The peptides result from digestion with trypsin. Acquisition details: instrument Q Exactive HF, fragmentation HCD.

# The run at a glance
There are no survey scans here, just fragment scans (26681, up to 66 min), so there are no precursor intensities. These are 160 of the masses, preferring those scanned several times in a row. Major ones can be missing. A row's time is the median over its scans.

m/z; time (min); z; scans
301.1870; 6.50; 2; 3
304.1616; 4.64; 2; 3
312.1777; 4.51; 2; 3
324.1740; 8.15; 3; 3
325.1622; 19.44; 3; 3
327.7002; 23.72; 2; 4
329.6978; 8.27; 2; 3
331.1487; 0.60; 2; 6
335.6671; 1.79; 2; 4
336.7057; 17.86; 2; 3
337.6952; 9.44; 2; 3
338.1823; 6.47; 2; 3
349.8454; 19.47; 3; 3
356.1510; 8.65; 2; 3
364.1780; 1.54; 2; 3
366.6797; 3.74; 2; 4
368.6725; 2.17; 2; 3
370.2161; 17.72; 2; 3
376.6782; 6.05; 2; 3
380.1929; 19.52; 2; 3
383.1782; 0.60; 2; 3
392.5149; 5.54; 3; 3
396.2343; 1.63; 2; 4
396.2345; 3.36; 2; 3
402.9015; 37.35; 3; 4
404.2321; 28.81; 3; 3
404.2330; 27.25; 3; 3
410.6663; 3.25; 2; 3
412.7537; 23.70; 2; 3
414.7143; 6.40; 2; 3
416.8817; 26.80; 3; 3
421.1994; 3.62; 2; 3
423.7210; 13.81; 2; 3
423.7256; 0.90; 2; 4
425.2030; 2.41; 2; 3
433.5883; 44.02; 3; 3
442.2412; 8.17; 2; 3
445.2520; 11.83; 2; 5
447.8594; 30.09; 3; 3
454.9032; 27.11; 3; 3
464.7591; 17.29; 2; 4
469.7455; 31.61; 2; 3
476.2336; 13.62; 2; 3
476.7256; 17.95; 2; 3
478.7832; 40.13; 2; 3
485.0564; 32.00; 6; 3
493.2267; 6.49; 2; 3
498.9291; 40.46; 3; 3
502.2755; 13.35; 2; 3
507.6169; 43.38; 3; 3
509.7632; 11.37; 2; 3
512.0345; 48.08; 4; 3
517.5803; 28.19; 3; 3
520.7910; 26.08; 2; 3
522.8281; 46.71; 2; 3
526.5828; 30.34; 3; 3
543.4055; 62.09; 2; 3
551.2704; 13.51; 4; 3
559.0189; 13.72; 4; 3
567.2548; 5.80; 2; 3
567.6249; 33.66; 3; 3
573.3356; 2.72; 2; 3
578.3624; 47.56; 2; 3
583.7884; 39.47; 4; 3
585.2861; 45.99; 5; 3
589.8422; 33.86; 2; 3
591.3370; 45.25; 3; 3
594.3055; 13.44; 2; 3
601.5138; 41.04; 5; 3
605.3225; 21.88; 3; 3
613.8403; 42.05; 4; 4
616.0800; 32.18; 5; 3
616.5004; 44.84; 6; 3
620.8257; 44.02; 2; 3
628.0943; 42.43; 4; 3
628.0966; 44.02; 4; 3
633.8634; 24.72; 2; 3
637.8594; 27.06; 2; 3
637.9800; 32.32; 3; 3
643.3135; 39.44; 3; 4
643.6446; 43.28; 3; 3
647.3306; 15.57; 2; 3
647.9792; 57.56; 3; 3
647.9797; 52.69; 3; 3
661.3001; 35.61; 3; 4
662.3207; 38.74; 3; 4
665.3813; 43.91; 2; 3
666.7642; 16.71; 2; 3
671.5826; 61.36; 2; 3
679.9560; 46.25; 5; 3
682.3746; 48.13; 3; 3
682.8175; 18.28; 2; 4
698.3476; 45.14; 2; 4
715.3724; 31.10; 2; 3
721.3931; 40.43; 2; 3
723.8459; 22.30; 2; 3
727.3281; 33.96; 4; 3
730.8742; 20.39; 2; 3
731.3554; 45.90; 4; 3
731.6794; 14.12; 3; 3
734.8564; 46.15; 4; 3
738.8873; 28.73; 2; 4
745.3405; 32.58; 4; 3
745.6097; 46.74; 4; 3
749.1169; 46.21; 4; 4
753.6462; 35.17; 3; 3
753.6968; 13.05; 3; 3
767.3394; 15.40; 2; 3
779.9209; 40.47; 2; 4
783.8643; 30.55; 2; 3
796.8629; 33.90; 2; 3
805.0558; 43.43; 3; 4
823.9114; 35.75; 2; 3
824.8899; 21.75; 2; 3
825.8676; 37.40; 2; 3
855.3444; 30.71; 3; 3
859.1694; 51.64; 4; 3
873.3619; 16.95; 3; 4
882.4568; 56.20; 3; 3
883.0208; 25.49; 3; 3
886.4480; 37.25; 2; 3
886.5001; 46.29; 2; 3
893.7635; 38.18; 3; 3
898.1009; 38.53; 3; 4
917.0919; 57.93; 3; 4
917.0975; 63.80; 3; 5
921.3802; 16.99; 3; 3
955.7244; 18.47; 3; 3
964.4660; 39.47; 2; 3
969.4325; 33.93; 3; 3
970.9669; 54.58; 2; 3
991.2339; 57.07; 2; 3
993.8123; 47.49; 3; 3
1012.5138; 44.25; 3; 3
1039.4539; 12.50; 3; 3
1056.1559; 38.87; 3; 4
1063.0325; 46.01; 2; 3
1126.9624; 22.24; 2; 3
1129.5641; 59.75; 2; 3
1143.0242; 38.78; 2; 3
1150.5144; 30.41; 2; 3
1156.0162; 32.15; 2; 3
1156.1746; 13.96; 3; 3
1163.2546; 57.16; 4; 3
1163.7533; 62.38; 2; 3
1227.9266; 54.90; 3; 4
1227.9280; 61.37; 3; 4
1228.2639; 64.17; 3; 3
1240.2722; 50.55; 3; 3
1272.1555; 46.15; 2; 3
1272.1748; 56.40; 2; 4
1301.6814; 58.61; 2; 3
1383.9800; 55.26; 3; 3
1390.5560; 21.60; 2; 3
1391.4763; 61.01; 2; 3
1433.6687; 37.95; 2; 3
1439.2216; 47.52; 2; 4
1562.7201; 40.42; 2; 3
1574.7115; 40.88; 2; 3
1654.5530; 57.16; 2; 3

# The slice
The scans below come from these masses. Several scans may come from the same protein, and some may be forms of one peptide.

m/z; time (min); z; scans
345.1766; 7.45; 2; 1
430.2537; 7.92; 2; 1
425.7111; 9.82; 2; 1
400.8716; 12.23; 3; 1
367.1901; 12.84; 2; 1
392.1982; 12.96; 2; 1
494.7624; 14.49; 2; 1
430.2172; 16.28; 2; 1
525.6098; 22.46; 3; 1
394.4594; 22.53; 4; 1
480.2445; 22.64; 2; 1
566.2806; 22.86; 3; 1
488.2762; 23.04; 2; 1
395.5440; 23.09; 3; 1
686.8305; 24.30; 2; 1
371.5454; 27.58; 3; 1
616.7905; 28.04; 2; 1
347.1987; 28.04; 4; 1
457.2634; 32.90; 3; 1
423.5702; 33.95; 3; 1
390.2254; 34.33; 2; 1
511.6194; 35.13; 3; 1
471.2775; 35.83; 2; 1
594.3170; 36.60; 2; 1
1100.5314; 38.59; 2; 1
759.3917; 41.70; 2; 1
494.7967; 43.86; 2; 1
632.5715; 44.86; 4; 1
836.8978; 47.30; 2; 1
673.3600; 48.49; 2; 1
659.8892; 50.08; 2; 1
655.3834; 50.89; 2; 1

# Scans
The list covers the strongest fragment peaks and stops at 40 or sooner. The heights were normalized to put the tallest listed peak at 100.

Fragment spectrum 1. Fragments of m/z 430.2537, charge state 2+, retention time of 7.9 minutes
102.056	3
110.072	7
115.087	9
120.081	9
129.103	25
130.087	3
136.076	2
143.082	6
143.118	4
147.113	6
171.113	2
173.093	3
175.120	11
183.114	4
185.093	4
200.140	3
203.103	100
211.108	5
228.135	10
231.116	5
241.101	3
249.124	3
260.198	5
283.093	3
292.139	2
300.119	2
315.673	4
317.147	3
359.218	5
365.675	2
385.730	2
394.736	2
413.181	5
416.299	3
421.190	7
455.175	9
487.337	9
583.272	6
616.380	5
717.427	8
Explained peaks:
| m/z | ion |
|---|---|
| 175.120 | y1+ |
| 416.299 | y3+ |
| 487.337 | y4+ |
| 616.380 | y5+ |
| 717.427 | y6+ |
| 359.218 | y6++ |
| 394.736 | y7++ |
| 143.082 | b2+ |
| 385.730 | y7-H2O++ |
| 115.087 | a2+ |
| 102.056 | E immonium |
ID: AATEALKR - 99%

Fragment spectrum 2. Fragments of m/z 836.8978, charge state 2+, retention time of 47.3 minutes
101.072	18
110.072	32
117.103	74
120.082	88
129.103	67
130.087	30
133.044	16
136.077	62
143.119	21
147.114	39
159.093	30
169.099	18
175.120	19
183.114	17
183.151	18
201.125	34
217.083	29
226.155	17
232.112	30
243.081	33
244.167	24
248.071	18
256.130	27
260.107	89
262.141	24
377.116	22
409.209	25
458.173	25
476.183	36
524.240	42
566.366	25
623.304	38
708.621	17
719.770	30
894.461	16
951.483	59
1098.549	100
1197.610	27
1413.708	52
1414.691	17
Explained peaks:
| m/z | ion |
|---|---|
| 147.114 | y1+ |
| 262.141 | y2+ |
| 409.209 | y3+ |
| 524.240 | y4+ |
| 623.304 | y5+ |
| 894.461 | y8+ |
| 951.483 | y9+ |
| 1098.549 | y10+ |
| 1197.610 | y11+ |
| 1413.708 | y13+ |
| 260.107 | b2+ |
| 476.183 | b4+ |
| 129.103 | y1-H2O+ |
| 130.087 | y1-NH3+ |
| 458.173 | b4-H2O+ |
| 232.112 | a2+ |
| 217.083 | int(SE) |
| 248.071 | int(C(cam)S) |
| 377.116 | int(C(cam)SE) |
| 120.082 | F immonium |
| 133.044 | C(cam) immonium |
ID: VC(cam)SEVFGSAIVDFDK - 99%

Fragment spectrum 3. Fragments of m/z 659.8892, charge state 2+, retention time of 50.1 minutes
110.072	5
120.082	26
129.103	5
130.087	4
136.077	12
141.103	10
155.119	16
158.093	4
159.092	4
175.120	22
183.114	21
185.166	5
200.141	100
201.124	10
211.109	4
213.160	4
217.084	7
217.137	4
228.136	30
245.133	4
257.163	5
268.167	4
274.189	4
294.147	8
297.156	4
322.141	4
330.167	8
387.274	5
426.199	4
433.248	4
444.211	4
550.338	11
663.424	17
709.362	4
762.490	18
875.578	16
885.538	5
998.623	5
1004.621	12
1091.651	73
Explained peaks:
| m/z | ion |
|---|---|
| 175.120 | y1+ |
| 274.189 | y2+ |
| 387.274 | y3+ |
| 550.338 | y4+ |
| 663.424 | y5+ |
| 762.490 | y6+ |
| 875.578 | y7+ |
| 1004.621 | y8+ |
| 1091.651 | y9+ |
| 228.136 | b2+ |
| 444.211 | b4+ |
| 158.093 | y1-NH3+ |
| 257.163 | y2-NH3+ |
| 211.109 | b2-NH3+ |
| 297.156 | b3-H2O+ |
| 426.199 | b4-H2O+ |
| 200.141 | a2+ |
| 183.114 | int(IS-H2O) |
| 185.166 | int(LV-CO) |
| 201.124 | int(IS) |
| 213.160 | int(LV) |
| 217.084 | int(SE) |
| 330.167 | int(ISE) |
| 136.077 | Y immonium |
ID: NISELVIYLVR - 99%

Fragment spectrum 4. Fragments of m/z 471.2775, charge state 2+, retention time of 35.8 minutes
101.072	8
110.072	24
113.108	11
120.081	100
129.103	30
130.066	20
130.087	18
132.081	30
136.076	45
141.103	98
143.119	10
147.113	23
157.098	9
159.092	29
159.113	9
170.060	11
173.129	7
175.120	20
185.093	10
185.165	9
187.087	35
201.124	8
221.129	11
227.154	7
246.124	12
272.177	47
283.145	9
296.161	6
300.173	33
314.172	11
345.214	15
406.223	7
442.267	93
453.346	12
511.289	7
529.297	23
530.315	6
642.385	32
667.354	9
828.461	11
Explained peaks:
| m/z | ion |
|---|---|
| 147.113 | y1+ |
| 345.214 | y3+ |
| 442.267 | y4+ |
| 529.297 | y5+ |
| 642.385 | y6+ |
| 828.461 | y7+ |
| 300.173 | b2+ |
| 129.103 | y1-H2O+ |
| 130.087 | y1-NH3+ |
| 511.289 | y5-H2O+ |
| 406.223 | y7-NH3++ |
| 272.177 | a2+ |
| 296.161 | int(PPT) |
| 159.092 | W immonium |
ID: LWLSPPTK - 99%

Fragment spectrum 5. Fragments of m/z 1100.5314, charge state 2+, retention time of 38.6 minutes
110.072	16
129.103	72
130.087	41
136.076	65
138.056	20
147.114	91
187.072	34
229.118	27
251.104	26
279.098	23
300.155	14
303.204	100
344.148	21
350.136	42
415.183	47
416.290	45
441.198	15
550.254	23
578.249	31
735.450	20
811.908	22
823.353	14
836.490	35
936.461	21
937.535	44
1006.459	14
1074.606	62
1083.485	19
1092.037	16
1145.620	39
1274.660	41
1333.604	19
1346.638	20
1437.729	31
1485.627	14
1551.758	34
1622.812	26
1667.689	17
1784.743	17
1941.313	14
Explained peaks:
| m/z | ion |
|---|---|
| 147.114 | y1+ |
| 303.204 | y3+ |
| 416.290 | y4+ |
| 735.450 | y7+ |
| 836.490 | y8+ |
| 937.535 | y9+ |
| 1074.606 | y10+ |
| 1145.620 | y11+ |
| 1274.660 | y12+ |
| 1437.729 | y13+ |
| 1551.758 | y14+ |
| 1622.812 | y15+ |
| 811.908 | y15++ |
| 187.072 | b2+ |
| 300.155 | b3+ |
| 415.183 | b4+ |
| 578.249 | b5+ |
| 1784.743 | b16+ |
| 129.103 | y1-H2O+ |
| 130.087 | y1-NH3+ |
| 1667.689 | b15-H2O+ |
| 550.254 | a5+ |
| 1092.037 | precursor-NH3++ |
| 229.118 | int(DI) |
| 251.104 | int(DY-CO) |
| 279.098 | int(DY) |
| 344.148 | int(DID) |
| 350.136 | int(DYA) |
| 110.072 | H immonium |
| 136.076 | Y immonium |
ID: ADIDYANYEAHTTYGVIGVK - 99%

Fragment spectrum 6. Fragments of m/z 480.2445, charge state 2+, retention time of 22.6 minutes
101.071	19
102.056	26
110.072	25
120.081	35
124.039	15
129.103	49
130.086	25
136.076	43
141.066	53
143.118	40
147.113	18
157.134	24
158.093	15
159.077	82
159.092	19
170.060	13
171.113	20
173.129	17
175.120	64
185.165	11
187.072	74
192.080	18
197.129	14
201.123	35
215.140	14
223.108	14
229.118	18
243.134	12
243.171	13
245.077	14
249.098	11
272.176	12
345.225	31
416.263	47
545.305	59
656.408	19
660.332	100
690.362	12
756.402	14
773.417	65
Explained peaks:
| m/z | ion |
|---|---|
| 175.120 | y1+ |
| 345.225 | y3+ |
| 416.263 | y4+ |
| 545.305 | y5+ |
| 660.332 | y6+ |
| 773.417 | y7+ |
| 187.072 | b2+ |
| 158.093 | y1-NH3+ |
| 159.077 | a2+ |
| 143.118 | int(GL-CO) |
| 171.113 | int(GL) |
| 201.123 | int(LD-CO) |
| 215.140 | int(EL-CO) |
| 229.118 | int(LD) |
| 243.134 | int(EL) |
| 245.077 | int(DE) |
| 102.056 | E immonium |
ID: GELDEAGLR - 99%

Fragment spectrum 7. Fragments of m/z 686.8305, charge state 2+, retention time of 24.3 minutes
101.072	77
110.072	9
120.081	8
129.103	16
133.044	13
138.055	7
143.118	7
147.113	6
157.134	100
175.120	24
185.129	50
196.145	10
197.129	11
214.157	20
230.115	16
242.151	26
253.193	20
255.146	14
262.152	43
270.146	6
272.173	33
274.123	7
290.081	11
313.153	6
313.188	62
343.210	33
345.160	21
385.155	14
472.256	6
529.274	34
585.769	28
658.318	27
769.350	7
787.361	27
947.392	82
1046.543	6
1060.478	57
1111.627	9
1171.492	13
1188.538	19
Explained peaks:
| m/z | ion |
|---|---|
| 175.120 | y1+ |
| 272.173 | y2+ |
| 343.210 | y3+ |
| 472.256 | y4+ |
| 529.274 | y5+ |
| 658.318 | y6+ |
| 787.361 | y7+ |
| 947.392 | y8+ |
| 1060.478 | y9+ |
| 1188.538 | y10+ |
| 185.129 | b2+ |
| 313.188 | b3+ |
| 255.146 | y2-NH3+ |
| 769.350 | y7-H2O+ |
| 585.769 | y10-H2O++ |
| 157.134 | a2+ |
| 214.157 | int(IQ-CO) |
| 242.151 | int(IQ) |
| 274.123 | int(LC(cam)) |
| 290.081 | int(C(cam)E) |
| 101.072 | Q immonium |
| 133.044 | C(cam) immonium |
ID: AIQLC(cam)EEGEAPR - 99%

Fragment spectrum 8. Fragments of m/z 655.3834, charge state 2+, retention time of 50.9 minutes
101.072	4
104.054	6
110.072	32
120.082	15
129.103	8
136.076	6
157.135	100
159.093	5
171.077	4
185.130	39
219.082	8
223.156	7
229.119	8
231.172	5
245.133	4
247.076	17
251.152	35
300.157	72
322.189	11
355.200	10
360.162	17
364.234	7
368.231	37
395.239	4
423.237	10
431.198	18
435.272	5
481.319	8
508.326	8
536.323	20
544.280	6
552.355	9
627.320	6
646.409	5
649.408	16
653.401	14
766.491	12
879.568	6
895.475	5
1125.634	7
Explained peaks:
| m/z | ion |
|---|---|
| 231.172 | y2+ |
| 368.231 | y3+ |
| 481.319 | y4+ |
| 552.355 | y5+ |
| 653.401 | y6+ |
| 766.491 | y7+ |
| 879.568 | y8+ |
| 1125.634 | y10+ |
| 185.130 | b2+ |
| 300.157 | b3+ |
| 431.198 | b4+ |
| 544.280 | b5+ |
| 157.135 | a2+ |
| 219.082 | int(DM-CO) |
| 223.156 | int(LH-CO) |
| 229.119 | int(ID) |
| 245.133 | int(ML) |
| 247.076 | int(DM) |
| 251.152 | int(LH) |
| 322.189 | int(ALH) |
| 360.162 | int(IDM) |
| 364.234 | int(LHL) |
| 423.237 | int(TALH) |
| 435.272 | int(ALHL) |
| 104.054 | M immonium |
| 110.072 | H immonium |
ID: AIDMLLTALHLV - 99%

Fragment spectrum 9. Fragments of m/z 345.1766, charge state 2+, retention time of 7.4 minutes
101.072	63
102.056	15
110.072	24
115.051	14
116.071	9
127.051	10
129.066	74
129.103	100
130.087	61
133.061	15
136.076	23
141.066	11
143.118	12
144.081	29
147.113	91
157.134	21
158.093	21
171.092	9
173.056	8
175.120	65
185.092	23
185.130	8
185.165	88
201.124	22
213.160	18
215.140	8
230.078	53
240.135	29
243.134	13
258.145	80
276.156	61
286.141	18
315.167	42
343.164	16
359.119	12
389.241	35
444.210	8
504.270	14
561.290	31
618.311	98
Explained peaks:
| m/z | ion |
|---|---|
| 147.113 | y1+ |
| 276.156 | y2+ |
| 389.241 | y3+ |
| 504.270 | y4+ |
| 561.290 | y5+ |
| 618.311 | y6+ |
| 129.066 | b2+ |
| 129.103 | y1-H2O+ |
| 130.087 | y1-NH3+ |
| 258.145 | y2-H2O+ |
| 101.072 | a2+ |
| 158.093 | a3+ |
| 115.051 | int(GG) |
| 173.056 | int(GD) |
| 215.140 | int(IE-CO) |
| 230.078 | int(GGD) |
| 243.134 | int(IE) |
| 286.141 | int(GDI) |
| 343.164 | int(GGDI) |
| 102.056 | E immonium |
ID: AGGDIEK - 99%

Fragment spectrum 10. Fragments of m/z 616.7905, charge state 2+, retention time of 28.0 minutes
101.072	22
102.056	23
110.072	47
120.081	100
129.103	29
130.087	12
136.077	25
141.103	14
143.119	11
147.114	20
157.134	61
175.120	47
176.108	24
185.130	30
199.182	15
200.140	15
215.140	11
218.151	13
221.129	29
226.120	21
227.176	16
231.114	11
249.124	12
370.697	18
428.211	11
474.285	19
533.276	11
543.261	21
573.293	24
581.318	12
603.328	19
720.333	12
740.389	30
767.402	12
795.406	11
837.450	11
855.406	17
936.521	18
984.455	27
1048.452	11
Explained peaks:
| m/z | ion |
|---|---|
| 175.120 | y1+ |
| 474.285 | y3+ |
| 603.328 | y4+ |
| 740.389 | y5+ |
| 370.697 | y5++ |
| 855.406 | y6+ |
| 428.211 | y6++ |
| 984.455 | y7+ |
| 543.261 | y8++ |
| 249.124 | b2+ |
| 231.114 | b2-H2O+ |
| 221.129 | a2+ |
| 102.056 | E immonium |
| 110.072 | H immonium |
| 120.081 | F immonium |
ID: FTEDHEWLR - 99%

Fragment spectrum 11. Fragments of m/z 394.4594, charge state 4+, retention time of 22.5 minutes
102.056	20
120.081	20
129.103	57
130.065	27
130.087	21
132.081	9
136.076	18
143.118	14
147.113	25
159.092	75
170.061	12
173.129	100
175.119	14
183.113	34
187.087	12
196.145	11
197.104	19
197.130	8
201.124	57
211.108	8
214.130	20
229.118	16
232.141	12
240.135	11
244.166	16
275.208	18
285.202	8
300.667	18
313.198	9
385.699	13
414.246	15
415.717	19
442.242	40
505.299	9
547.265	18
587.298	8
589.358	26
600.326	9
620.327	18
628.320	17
Explained peaks:
| m/z | ion |
|---|---|
| 147.113 | y1+ |
| 275.208 | y2+ |
| 505.299 | y4+ |
| 620.327 | y5+ |
| 214.130 | b2+ |
| 313.198 | b3+ |
| 442.242 | b4+ |
| 628.320 | b5+ |
| 129.103 | y1-H2O+ |
| 130.087 | y1-NH3+ |
| 415.717 | y7-H2O++ |
| 197.104 | b2-NH3+ |
| 285.202 | a3+ |
| 414.246 | a4+ |
| 600.326 | a5+ |
| 102.056 | E immonium |
| 159.092 | W immonium |
ID: GRVEWVEVDTEKK - 99%

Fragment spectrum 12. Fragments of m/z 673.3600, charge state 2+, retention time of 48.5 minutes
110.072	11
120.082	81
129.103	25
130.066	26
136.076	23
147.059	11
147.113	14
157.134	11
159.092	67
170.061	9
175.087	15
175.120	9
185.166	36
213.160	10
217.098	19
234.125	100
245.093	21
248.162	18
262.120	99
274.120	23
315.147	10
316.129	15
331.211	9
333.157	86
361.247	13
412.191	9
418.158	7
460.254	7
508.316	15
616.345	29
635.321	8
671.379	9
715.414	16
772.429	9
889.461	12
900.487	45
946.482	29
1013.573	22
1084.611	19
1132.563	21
Explained peaks:
| m/z | ion |
|---|---|
| 147.113 | y1+ |
| 248.162 | y2+ |
| 361.247 | y3+ |
| 508.316 | y4+ |
| 671.379 | y5+ |
| 772.429 | y6+ |
| 900.487 | y8+ |
| 1013.573 | y9+ |
| 1084.611 | y10+ |
| 616.345 | y11++ |
| 262.120 | b2+ |
| 333.157 | b3+ |
| 129.103 | y1-H2O+ |
| 245.093 | b2-NH3+ |
| 315.147 | b3-H2O+ |
| 316.129 | b3-NH3+ |
| 234.125 | a2+ |
| 412.191 | int(TYF) |
| 120.082 | F immonium |
| 136.076 | Y immonium |
ID: NFAIGATYFLTK - 99%

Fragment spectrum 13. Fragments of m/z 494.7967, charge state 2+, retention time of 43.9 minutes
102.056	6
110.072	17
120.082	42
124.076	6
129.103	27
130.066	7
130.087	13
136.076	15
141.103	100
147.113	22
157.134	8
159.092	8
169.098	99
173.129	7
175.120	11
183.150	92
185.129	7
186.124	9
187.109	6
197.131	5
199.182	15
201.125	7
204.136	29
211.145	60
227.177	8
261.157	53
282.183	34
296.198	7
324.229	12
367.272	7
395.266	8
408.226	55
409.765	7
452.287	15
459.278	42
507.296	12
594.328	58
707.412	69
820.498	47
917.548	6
Explained peaks:
| m/z | ion |
|---|---|
| 147.113 | y1+ |
| 204.136 | y2+ |
| 261.157 | y3+ |
| 408.226 | y4+ |
| 507.296 | y5+ |
| 594.328 | y6+ |
| 707.412 | y7+ |
| 820.498 | y8+ |
| 917.548 | y9+ |
| 459.278 | y9++ |
| 169.098 | b2+ |
| 282.183 | b3+ |
| 395.266 | b4+ |
| 129.103 | y1-H2O+ |
| 130.087 | y1-NH3+ |
| 186.124 | y2-H2O+ |
| 187.109 | y2-NH3+ |
| 141.103 | a2+ |
| 367.272 | a4+ |
| 173.129 | int(LS-CO) |
| 183.150 | int(PI-CO) |
| 199.182 | int(IL-CO) |
| 201.125 | int(LS) |
| 211.145 | int(PI) |
| 227.177 | int(IL) |
| 324.229 | int(PIL) |
| 120.082 | F immonium |
ID: APILSVFGGK - 99%

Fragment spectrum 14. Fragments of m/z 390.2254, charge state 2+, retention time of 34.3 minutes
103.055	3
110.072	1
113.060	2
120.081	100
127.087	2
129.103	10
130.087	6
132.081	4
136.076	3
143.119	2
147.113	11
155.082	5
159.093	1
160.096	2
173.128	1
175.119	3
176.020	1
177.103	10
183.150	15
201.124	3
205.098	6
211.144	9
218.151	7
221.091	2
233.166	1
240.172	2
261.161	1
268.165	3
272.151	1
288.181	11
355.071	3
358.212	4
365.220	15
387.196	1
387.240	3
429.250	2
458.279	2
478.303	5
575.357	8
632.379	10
Explained peaks:
| m/z | ion |
|---|---|
| 147.113 | y1+ |
| 218.151 | y2+ |
| 365.220 | y3+ |
| 478.303 | y4+ |
| 575.357 | y5+ |
| 288.181 | y5++ |
| 632.379 | y6+ |
| 205.098 | b2+ |
| 129.103 | y1-H2O+ |
| 130.087 | y1-NH3+ |
| 201.124 | y2-NH3+ |
| 177.103 | a2+ |
| 127.087 | int(GP-CO) |
| 155.082 | int(GP) |
| 183.150 | int(PI-CO) |
| 211.144 | int(PI) |
| 233.166 | int(IF-CO) |
| 261.161 | int(IF) |
| 268.165 | int(GPI) |
| 358.212 | int(PIF) |
| 429.250 | int(PIFA) |
| 120.081 | F immonium |
ID: FGPIFAK - 99%

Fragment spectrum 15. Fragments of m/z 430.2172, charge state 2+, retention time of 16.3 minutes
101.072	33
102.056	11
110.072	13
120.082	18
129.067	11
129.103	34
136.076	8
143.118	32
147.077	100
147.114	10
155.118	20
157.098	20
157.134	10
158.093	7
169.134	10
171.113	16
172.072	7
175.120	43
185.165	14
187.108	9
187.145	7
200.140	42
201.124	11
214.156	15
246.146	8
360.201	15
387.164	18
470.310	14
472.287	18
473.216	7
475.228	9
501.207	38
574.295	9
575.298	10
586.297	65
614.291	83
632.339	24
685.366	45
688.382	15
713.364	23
Explained peaks:
| m/z | ion |
|---|---|
| 147.077 | y2+ |
| 246.146 | y3+ |
| 387.164 | b3+ |
| 501.207 | b5+ |
| 614.291 | b6+ |
| 713.364 | b7+ |
| 129.067 | y2-H2O+ |
| 473.216 | a5+ |
| 586.297 | a6+ |
| 685.366 | a7+ |
ID: RDDGGIVGA - 98%

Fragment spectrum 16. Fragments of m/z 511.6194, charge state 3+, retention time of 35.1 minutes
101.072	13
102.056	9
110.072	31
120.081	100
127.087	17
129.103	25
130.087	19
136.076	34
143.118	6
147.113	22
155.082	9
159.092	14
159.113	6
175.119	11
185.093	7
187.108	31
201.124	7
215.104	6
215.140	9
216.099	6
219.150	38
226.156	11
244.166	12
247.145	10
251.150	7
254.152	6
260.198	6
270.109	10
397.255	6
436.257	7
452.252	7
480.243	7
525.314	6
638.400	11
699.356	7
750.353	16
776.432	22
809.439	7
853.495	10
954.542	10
Explained peaks:
| m/z | ion |
|---|---|
| 147.113 | y1+ |
| 260.198 | y2+ |
| 397.255 | y3+ |
| 525.314 | y4+ |
| 638.400 | y5+ |
| 853.495 | y7+ |
| 954.542 | y8+ |
| 129.103 | y1-H2O+ |
| 130.087 | y1-NH3+ |
| 270.109 | int(PDG) |
| 101.072 | Q immonium |
| 110.072 | H immonium |
ID: VPDGPLTSQLQHLK - 99%

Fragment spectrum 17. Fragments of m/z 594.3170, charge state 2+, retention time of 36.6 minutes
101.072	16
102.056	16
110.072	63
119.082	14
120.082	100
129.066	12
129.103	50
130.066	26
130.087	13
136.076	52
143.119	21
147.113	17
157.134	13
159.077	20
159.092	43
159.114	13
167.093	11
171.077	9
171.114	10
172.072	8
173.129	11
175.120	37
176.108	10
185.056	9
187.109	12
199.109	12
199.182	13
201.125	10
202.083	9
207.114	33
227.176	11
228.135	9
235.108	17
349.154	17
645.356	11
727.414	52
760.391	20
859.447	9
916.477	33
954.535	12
Explained peaks:
| m/z | ion |
|---|---|
| 175.120 | y1+ |
| 645.356 | y5+ |
| 760.391 | y6+ |
| 859.447 | y7+ |
| 916.477 | y8+ |
| 159.077 | b2+ |
| 102.056 | E immonium |
ID: TGLGVDEVLER - 90%

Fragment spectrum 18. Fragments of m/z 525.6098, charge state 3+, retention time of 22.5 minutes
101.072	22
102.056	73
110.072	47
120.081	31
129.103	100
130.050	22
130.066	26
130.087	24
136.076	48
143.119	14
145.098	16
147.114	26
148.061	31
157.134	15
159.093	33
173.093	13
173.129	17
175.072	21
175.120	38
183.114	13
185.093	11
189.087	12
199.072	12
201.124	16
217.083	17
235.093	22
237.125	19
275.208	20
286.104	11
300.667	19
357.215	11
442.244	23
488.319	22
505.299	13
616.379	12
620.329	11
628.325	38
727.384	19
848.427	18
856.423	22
The same neutral mass as scan 11, at another charge and at about the same time. Shared peaks include that scan's b4+, b5+, y1+, y2+, y4+ and y5+.
Explained peaks:
| m/z | ion |
|---|---|
| 147.114 | y1+ |
| 275.208 | y2+ |
| 505.299 | y4+ |
| 620.329 | y5+ |
| 848.427 | y7+ |
| 442.244 | b4+ |
| 628.325 | b5+ |
| 727.384 | b6+ |
| 856.423 | b7+ |
| 129.103 | y1-H2O+ |
| 130.087 | y1-NH3+ |
| 102.056 | E immonium |
| 159.093 | W immonium |
ID: GRVEWVEVDTEKK - 99%

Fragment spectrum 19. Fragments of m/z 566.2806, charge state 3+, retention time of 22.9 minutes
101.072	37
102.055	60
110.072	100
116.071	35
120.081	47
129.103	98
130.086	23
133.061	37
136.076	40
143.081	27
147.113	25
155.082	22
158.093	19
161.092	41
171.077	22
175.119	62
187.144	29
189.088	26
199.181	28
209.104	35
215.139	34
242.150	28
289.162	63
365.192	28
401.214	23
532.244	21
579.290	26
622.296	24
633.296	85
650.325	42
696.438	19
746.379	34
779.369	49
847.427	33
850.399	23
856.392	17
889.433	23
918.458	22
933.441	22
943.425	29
Explained peaks: no ion series assigned
ID: no confident match

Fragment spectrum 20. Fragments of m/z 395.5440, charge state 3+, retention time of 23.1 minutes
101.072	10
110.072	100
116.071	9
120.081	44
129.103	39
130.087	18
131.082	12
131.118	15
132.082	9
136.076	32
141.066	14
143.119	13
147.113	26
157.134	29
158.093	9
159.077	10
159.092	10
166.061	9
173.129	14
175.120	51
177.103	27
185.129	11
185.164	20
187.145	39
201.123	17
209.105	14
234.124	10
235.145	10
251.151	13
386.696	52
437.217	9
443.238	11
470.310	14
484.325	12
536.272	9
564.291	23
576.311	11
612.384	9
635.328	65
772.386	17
Explained peaks:
| m/z | ion |
|---|---|
| 175.120 | y1+ |
| 564.291 | y4+ |
| 635.328 | y5+ |
| 772.386 | y6+ |
| 386.696 | y6++ |
| 443.238 | y7++ |
| 536.272 | y9++ |
| 185.129 | b2+ |
| 158.093 | y1-NH3+ |
| 157.134 | a2+ |
| 209.105 | int(HA) |
| 251.151 | int(LH) |
| 437.217 | int(ADLH) |
| 101.072 | Q immonium |
| 110.072 | H immonium |
| 120.081 | F immonium |
ID: LADLHAQFNR - 99%

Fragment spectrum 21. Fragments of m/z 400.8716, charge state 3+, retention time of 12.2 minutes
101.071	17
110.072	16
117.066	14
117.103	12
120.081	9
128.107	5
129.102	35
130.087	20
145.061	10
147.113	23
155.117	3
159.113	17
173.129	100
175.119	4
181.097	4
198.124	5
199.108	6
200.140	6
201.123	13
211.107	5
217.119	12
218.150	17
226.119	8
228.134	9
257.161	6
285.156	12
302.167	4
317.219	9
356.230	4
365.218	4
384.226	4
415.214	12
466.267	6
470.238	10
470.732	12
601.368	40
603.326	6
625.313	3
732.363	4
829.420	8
Explained peaks:
| m/z | ion |
|---|---|
| 147.113 | y1+ |
| 218.150 | y2+ |
| 365.218 | y3+ |
| 466.267 | y4+ |
| 603.326 | y5+ |
| 302.167 | y5++ |
| 732.363 | y6+ |
| 829.420 | y7+ |
| 415.214 | y7++ |
| 145.061 | b2+ |
| 129.102 | y1-H2O+ |
| 130.087 | y1-NH3+ |
| 200.140 | y2-H2O+ |
| 201.123 | y2-NH3+ |
| 470.238 | y8-H2O++ |
| 470.732 | y8-NH3++ |
| 226.119 | b3-H2O+ |
| 117.066 | a2+ |
| 101.071 | Q immonium |
| 110.072 | H immonium |
| 120.081 | F immonium |
ID: GSVQPEHTFAK - 99%

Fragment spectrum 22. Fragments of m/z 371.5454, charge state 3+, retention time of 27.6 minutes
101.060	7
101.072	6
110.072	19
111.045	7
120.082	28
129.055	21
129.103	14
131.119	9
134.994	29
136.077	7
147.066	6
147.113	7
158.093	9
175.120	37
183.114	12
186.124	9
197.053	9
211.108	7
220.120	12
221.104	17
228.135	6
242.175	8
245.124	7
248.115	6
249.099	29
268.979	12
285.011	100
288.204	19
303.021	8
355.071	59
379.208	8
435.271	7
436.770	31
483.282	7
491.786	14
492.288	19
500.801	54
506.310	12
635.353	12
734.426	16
Explained peaks:
| m/z | ion |
|---|---|
| 175.120 | y1+ |
| 288.204 | y2+ |
| 435.271 | y3+ |
| 506.310 | y4+ |
| 635.353 | y5+ |
| 734.426 | y6+ |
| 379.208 | b3+ |
| 158.093 | y1-NH3+ |
| 101.072 | Q immonium |
| 110.072 | H immonium |
| 120.082 | F immonium |
ID: IQHVEAFLR - 99%

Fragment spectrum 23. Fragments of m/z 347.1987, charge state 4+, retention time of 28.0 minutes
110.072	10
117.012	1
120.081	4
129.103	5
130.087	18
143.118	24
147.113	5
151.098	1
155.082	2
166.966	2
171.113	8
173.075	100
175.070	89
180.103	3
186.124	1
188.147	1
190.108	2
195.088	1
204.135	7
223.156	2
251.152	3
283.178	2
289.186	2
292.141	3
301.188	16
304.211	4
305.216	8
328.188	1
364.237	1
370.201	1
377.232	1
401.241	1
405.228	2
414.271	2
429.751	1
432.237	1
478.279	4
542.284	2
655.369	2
Explained peaks:
| m/z | ion |
|---|---|
| 147.113 | y1+ |
| 204.135 | y2+ |
| 301.188 | y3+ |
| 151.098 | y3++ |
| 414.271 | y4+ |
| 401.241 | y7++ |
| 429.751 | y8++ |
| 478.279 | y9++ |
| 171.113 | b2+ |
| 129.103 | y1-H2O+ |
| 130.087 | y1-NH3+ |
| 186.124 | y2-H2O+ |
| 283.178 | y3-H2O+ |
| 143.118 | a2+ |
| 292.141 | int(PGH) |
| 364.237 | int(IHL) |
| 405.228 | int(PGHI) |
| 542.284 | int(PGHIH) |
| 655.369 | int(PGHIHL) |
| 110.072 | H immonium |
ID: IGIM(ox)PGHIHLPGK - 99%

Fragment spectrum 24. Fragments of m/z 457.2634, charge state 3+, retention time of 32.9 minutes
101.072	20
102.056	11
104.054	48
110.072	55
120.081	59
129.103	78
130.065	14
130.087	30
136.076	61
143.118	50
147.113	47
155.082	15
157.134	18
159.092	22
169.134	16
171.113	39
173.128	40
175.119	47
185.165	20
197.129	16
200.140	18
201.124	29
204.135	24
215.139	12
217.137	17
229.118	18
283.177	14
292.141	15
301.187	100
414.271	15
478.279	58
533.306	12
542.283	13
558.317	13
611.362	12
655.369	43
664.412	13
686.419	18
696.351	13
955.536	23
Compared with scan 23, this peptide measures about 16.00 Da lighter. Recurring here: that scan's b2+, y1+, y2+, y3+, y4+ and y9++.
Explained peaks:
| m/z | ion |
|---|---|
| 147.113 | y1+ |
| 204.135 | y2+ |
| 301.187 | y3+ |
| 414.271 | y4+ |
| 664.412 | y6+ |
| 478.279 | y9++ |
| 171.113 | b2+ |
| 129.103 | y1-H2O+ |
| 130.087 | y1-NH3+ |
| 283.177 | y3-H2O+ |
| 143.118 | a2+ |
| 155.082 | int(PG) |
| 292.141 | int(PGH) |
| 542.283 | int(PGHIH) |
| 655.369 | int(PGHIHL) |
| 104.054 | M immonium |
| 110.072 | H immonium |
ID: IGIMPGHIHLPGK - 99%

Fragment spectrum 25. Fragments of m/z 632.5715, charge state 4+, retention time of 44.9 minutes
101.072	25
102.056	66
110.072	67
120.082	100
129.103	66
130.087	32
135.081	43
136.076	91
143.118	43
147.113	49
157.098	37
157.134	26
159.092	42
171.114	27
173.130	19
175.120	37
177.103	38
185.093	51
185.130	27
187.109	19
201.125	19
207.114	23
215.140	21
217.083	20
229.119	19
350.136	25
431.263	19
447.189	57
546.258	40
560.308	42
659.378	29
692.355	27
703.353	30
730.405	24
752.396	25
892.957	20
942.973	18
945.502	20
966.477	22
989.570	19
Explained peaks:
| m/z | ion |
|---|---|
| 147.113 | y1+ |
| 431.263 | y4+ |
| 560.308 | y5+ |
| 659.378 | y6+ |
| 730.405 | y7+ |
| 945.502 | y9+ |
| 185.093 | b2+ |
| 447.189 | b4+ |
| 546.258 | b5+ |
| 129.103 | y1-H2O+ |
| 130.087 | y1-NH3+ |
| 157.098 | a2+ |
| 350.136 | int(SFD) |
| 102.056 | E immonium |
| 110.072 | H immonium |
| 120.082 | F immonium |
ID: PSFDVVSELDKHEVTNAVENAVK - 90%

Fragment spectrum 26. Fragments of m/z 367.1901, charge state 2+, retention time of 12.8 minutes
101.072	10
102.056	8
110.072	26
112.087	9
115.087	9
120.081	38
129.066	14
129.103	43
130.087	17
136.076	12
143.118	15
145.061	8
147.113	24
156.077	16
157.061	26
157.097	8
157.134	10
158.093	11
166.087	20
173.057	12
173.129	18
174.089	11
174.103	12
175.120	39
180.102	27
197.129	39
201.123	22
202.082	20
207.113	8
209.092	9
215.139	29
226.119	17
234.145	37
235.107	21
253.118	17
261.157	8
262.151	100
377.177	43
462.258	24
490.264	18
Explained peaks:
| m/z | ion |
|---|---|
| 147.113 | y1+ |
| 234.145 | y2+ |
| 462.258 | y4+ |
| 173.057 | b2+ |
| 129.103 | y1-H2O+ |
| 130.087 | y1-NH3+ |
| 145.061 | a2+ |
ID: DGVDISK - 90%

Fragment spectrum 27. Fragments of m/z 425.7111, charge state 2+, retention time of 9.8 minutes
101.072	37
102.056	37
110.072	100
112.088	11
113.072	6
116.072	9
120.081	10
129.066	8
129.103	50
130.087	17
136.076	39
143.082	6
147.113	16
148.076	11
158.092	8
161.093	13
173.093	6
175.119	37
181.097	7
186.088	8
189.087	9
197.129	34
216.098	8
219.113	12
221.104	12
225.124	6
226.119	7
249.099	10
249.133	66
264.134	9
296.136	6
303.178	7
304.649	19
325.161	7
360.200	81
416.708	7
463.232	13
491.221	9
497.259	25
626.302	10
Explained peaks:
| m/z | ion |
|---|---|
| 175.119 | y1+ |
| 303.178 | y2+ |
| 360.200 | y3+ |
| 497.259 | y4+ |
| 249.133 | y4++ |
| 626.302 | y5+ |
| 225.124 | b2+ |
| 491.221 | b4+ |
| 158.092 | y1-NH3+ |
| 304.649 | y5-H2O++ |
| 197.129 | a2+ |
| 463.232 | a4+ |
| 416.708 | precursor-H2O++ |
| 186.088 | int(GQ) |
| 101.072 | Q immonium |
| 102.056 | E immonium |
| 110.072 | H immonium |
| 112.088 | R-NH3 immonium |
ID: (pyro)-QLEHGQR - 99%

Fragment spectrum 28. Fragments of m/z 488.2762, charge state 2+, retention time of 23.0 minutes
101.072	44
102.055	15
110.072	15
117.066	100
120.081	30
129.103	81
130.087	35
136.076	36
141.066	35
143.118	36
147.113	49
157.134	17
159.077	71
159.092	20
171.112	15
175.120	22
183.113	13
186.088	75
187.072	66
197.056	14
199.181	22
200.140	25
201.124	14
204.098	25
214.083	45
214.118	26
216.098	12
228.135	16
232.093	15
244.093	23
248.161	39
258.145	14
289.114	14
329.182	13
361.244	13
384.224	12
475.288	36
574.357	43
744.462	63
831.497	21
Explained peaks:
| m/z | ion |
|---|---|
| 147.113 | y1+ |
| 248.161 | y2+ |
| 361.244 | y3+ |
| 475.288 | y4+ |
| 574.357 | y5+ |
| 744.462 | y7+ |
| 831.497 | y8+ |
| 232.093 | b2+ |
| 289.114 | b3+ |
| 129.103 | y1-H2O+ |
| 130.087 | y1-NH3+ |
| 214.083 | b2-H2O+ |
| 117.066 | a1+ |
| 204.098 | a2+ |
| 258.145 | int(SGL) |
| 329.182 | int(NIT) |
| 384.224 | int(GLVN) |
ID: (cam)-SSGLVNITK - 85%

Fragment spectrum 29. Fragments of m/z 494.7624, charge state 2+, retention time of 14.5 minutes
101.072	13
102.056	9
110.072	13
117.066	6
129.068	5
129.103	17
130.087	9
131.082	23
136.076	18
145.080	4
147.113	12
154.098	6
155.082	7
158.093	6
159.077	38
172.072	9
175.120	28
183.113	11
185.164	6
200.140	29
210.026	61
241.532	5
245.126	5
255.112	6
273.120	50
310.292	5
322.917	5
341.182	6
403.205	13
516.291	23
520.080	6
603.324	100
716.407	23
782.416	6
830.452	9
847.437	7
Explained peaks:
| m/z | ion |
|---|---|
| 175.120 | y1+ |
| 403.205 | y3+ |
| 516.291 | y4+ |
| 603.324 | y5+ |
| 716.407 | y6+ |
| 830.452 | y7+ |
| 159.077 | b2+ |
| 273.120 | b3+ |
| 158.093 | y1-NH3+ |
| 255.112 | b3-H2O+ |
| 131.082 | a2+ |
| 245.126 | a3+ |
| 172.072 | int(GN) |
ID: TGNISINNR - 99%

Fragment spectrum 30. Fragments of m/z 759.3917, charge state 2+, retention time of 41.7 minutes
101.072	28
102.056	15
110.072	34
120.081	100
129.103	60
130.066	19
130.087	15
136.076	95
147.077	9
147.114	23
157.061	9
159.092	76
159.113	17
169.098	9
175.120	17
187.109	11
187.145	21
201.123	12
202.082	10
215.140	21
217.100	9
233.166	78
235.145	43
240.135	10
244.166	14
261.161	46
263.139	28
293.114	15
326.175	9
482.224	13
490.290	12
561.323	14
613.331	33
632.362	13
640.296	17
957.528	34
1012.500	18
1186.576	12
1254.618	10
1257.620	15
Explained peaks:
| m/z | ion |
|---|---|
| 147.114 | y1+ |
| 490.290 | y4+ |
| 561.323 | y5+ |
| 632.362 | y6+ |
| 957.528 | y9+ |
| 1186.576 | y11+ |
| 1257.620 | y12+ |
| 261.161 | b2+ |
| 129.103 | y1-H2O+ |
| 130.087 | y1-NH3+ |
| 640.296 | b6-H2O+ |
| 233.166 | a2+ |
| 326.175 | int(PDI) |
| 102.056 | E immonium |
| 120.081 | F immonium |
ID: FLADNPDIAATLEK - 90%

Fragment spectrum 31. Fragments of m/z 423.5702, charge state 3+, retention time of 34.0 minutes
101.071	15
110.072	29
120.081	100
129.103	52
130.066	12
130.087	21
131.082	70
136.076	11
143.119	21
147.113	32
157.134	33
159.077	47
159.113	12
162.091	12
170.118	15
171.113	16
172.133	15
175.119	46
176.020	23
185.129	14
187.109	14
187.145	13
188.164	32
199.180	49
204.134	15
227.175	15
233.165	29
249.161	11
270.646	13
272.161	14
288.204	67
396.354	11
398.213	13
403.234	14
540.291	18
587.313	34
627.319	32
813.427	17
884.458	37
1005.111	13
Explained peaks:
| m/z | ion |
|---|---|
| 175.119 | y1+ |
| 288.204 | y2+ |
| 403.234 | y3+ |
| 540.291 | y4+ |
| 270.646 | y4++ |
| 627.319 | y5+ |
| 813.427 | y7+ |
| 884.458 | y8+ |
| 159.077 | b2+ |
| 272.161 | b3+ |
| 398.213 | y7-H2O++ |
| 131.082 | a2+ |
| 110.072 | H immonium |
ID: SALLASVSHDLR - 99%

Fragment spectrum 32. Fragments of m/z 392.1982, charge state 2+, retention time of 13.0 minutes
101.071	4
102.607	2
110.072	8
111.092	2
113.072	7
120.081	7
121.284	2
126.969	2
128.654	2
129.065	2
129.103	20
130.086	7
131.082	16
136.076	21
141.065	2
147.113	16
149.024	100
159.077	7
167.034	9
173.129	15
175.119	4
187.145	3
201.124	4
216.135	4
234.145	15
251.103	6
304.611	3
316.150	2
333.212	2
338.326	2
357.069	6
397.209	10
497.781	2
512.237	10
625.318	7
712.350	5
Explained peaks:
| m/z | ion |
|---|---|
| 147.113 | y1+ |
| 234.145 | y2+ |
| 397.209 | y3+ |
| 512.237 | y4+ |
| 625.318 | y5+ |
| 712.350 | y6+ |
| 159.077 | b2+ |
| 129.103 | y1-H2O+ |
| 130.086 | y1-NH3+ |
| 216.135 | y2-H2O+ |
| 141.065 | b2-H2O+ |
| 131.082 | a2+ |
| 316.150 | int(SLD) |
| 136.076 | Y immonium |
ID: ASLDYSK - 99%

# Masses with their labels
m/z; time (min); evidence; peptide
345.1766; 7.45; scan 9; AGGDIEK
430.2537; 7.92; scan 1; AATEALKR
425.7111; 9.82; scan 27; (pyro)-QLEHGQR
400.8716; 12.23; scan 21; GSVQPEHTFAK
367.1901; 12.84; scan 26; DGVDISK
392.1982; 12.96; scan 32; ASLDYSK
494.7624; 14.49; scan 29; TGNISINNR
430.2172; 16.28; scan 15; RDDGGIVGA
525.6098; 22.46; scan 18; GRVEWVEVDTEKK
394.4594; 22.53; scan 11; GRVEWVEVDTEKK
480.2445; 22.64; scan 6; GELDEAGLR
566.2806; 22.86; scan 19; unknown
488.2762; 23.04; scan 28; (cam)-SSGLVNITK
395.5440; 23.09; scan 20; LADLHAQFNR
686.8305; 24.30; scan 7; AIQLC(cam)EEGEAPR
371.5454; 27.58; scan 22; IQHVEAFLR
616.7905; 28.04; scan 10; FTEDHEWLR
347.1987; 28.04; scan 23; IGIM(ox)PGHIHLPGK
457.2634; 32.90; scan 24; IGIMPGHIHLPGK
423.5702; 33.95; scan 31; SALLASVSHDLR
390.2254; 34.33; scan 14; FGPIFAK
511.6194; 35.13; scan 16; VPDGPLTSQLQHLK
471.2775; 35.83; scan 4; LWLSPPTK
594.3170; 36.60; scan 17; TGLGVDEVLER
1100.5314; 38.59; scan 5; ADIDYANYEAHTTYGVIGVK
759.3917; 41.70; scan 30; FLADNPDIAATLEK
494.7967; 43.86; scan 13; APILSVFGGK
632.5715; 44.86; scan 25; PSFDVVSELDKHEVTNAVENAVK
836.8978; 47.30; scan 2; VC(cam)SEVFGSAIVDFDK
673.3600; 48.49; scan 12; NFAIGATYFLTK
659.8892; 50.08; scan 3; NISELVIYLVR
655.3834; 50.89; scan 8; AIDMLLTALHLV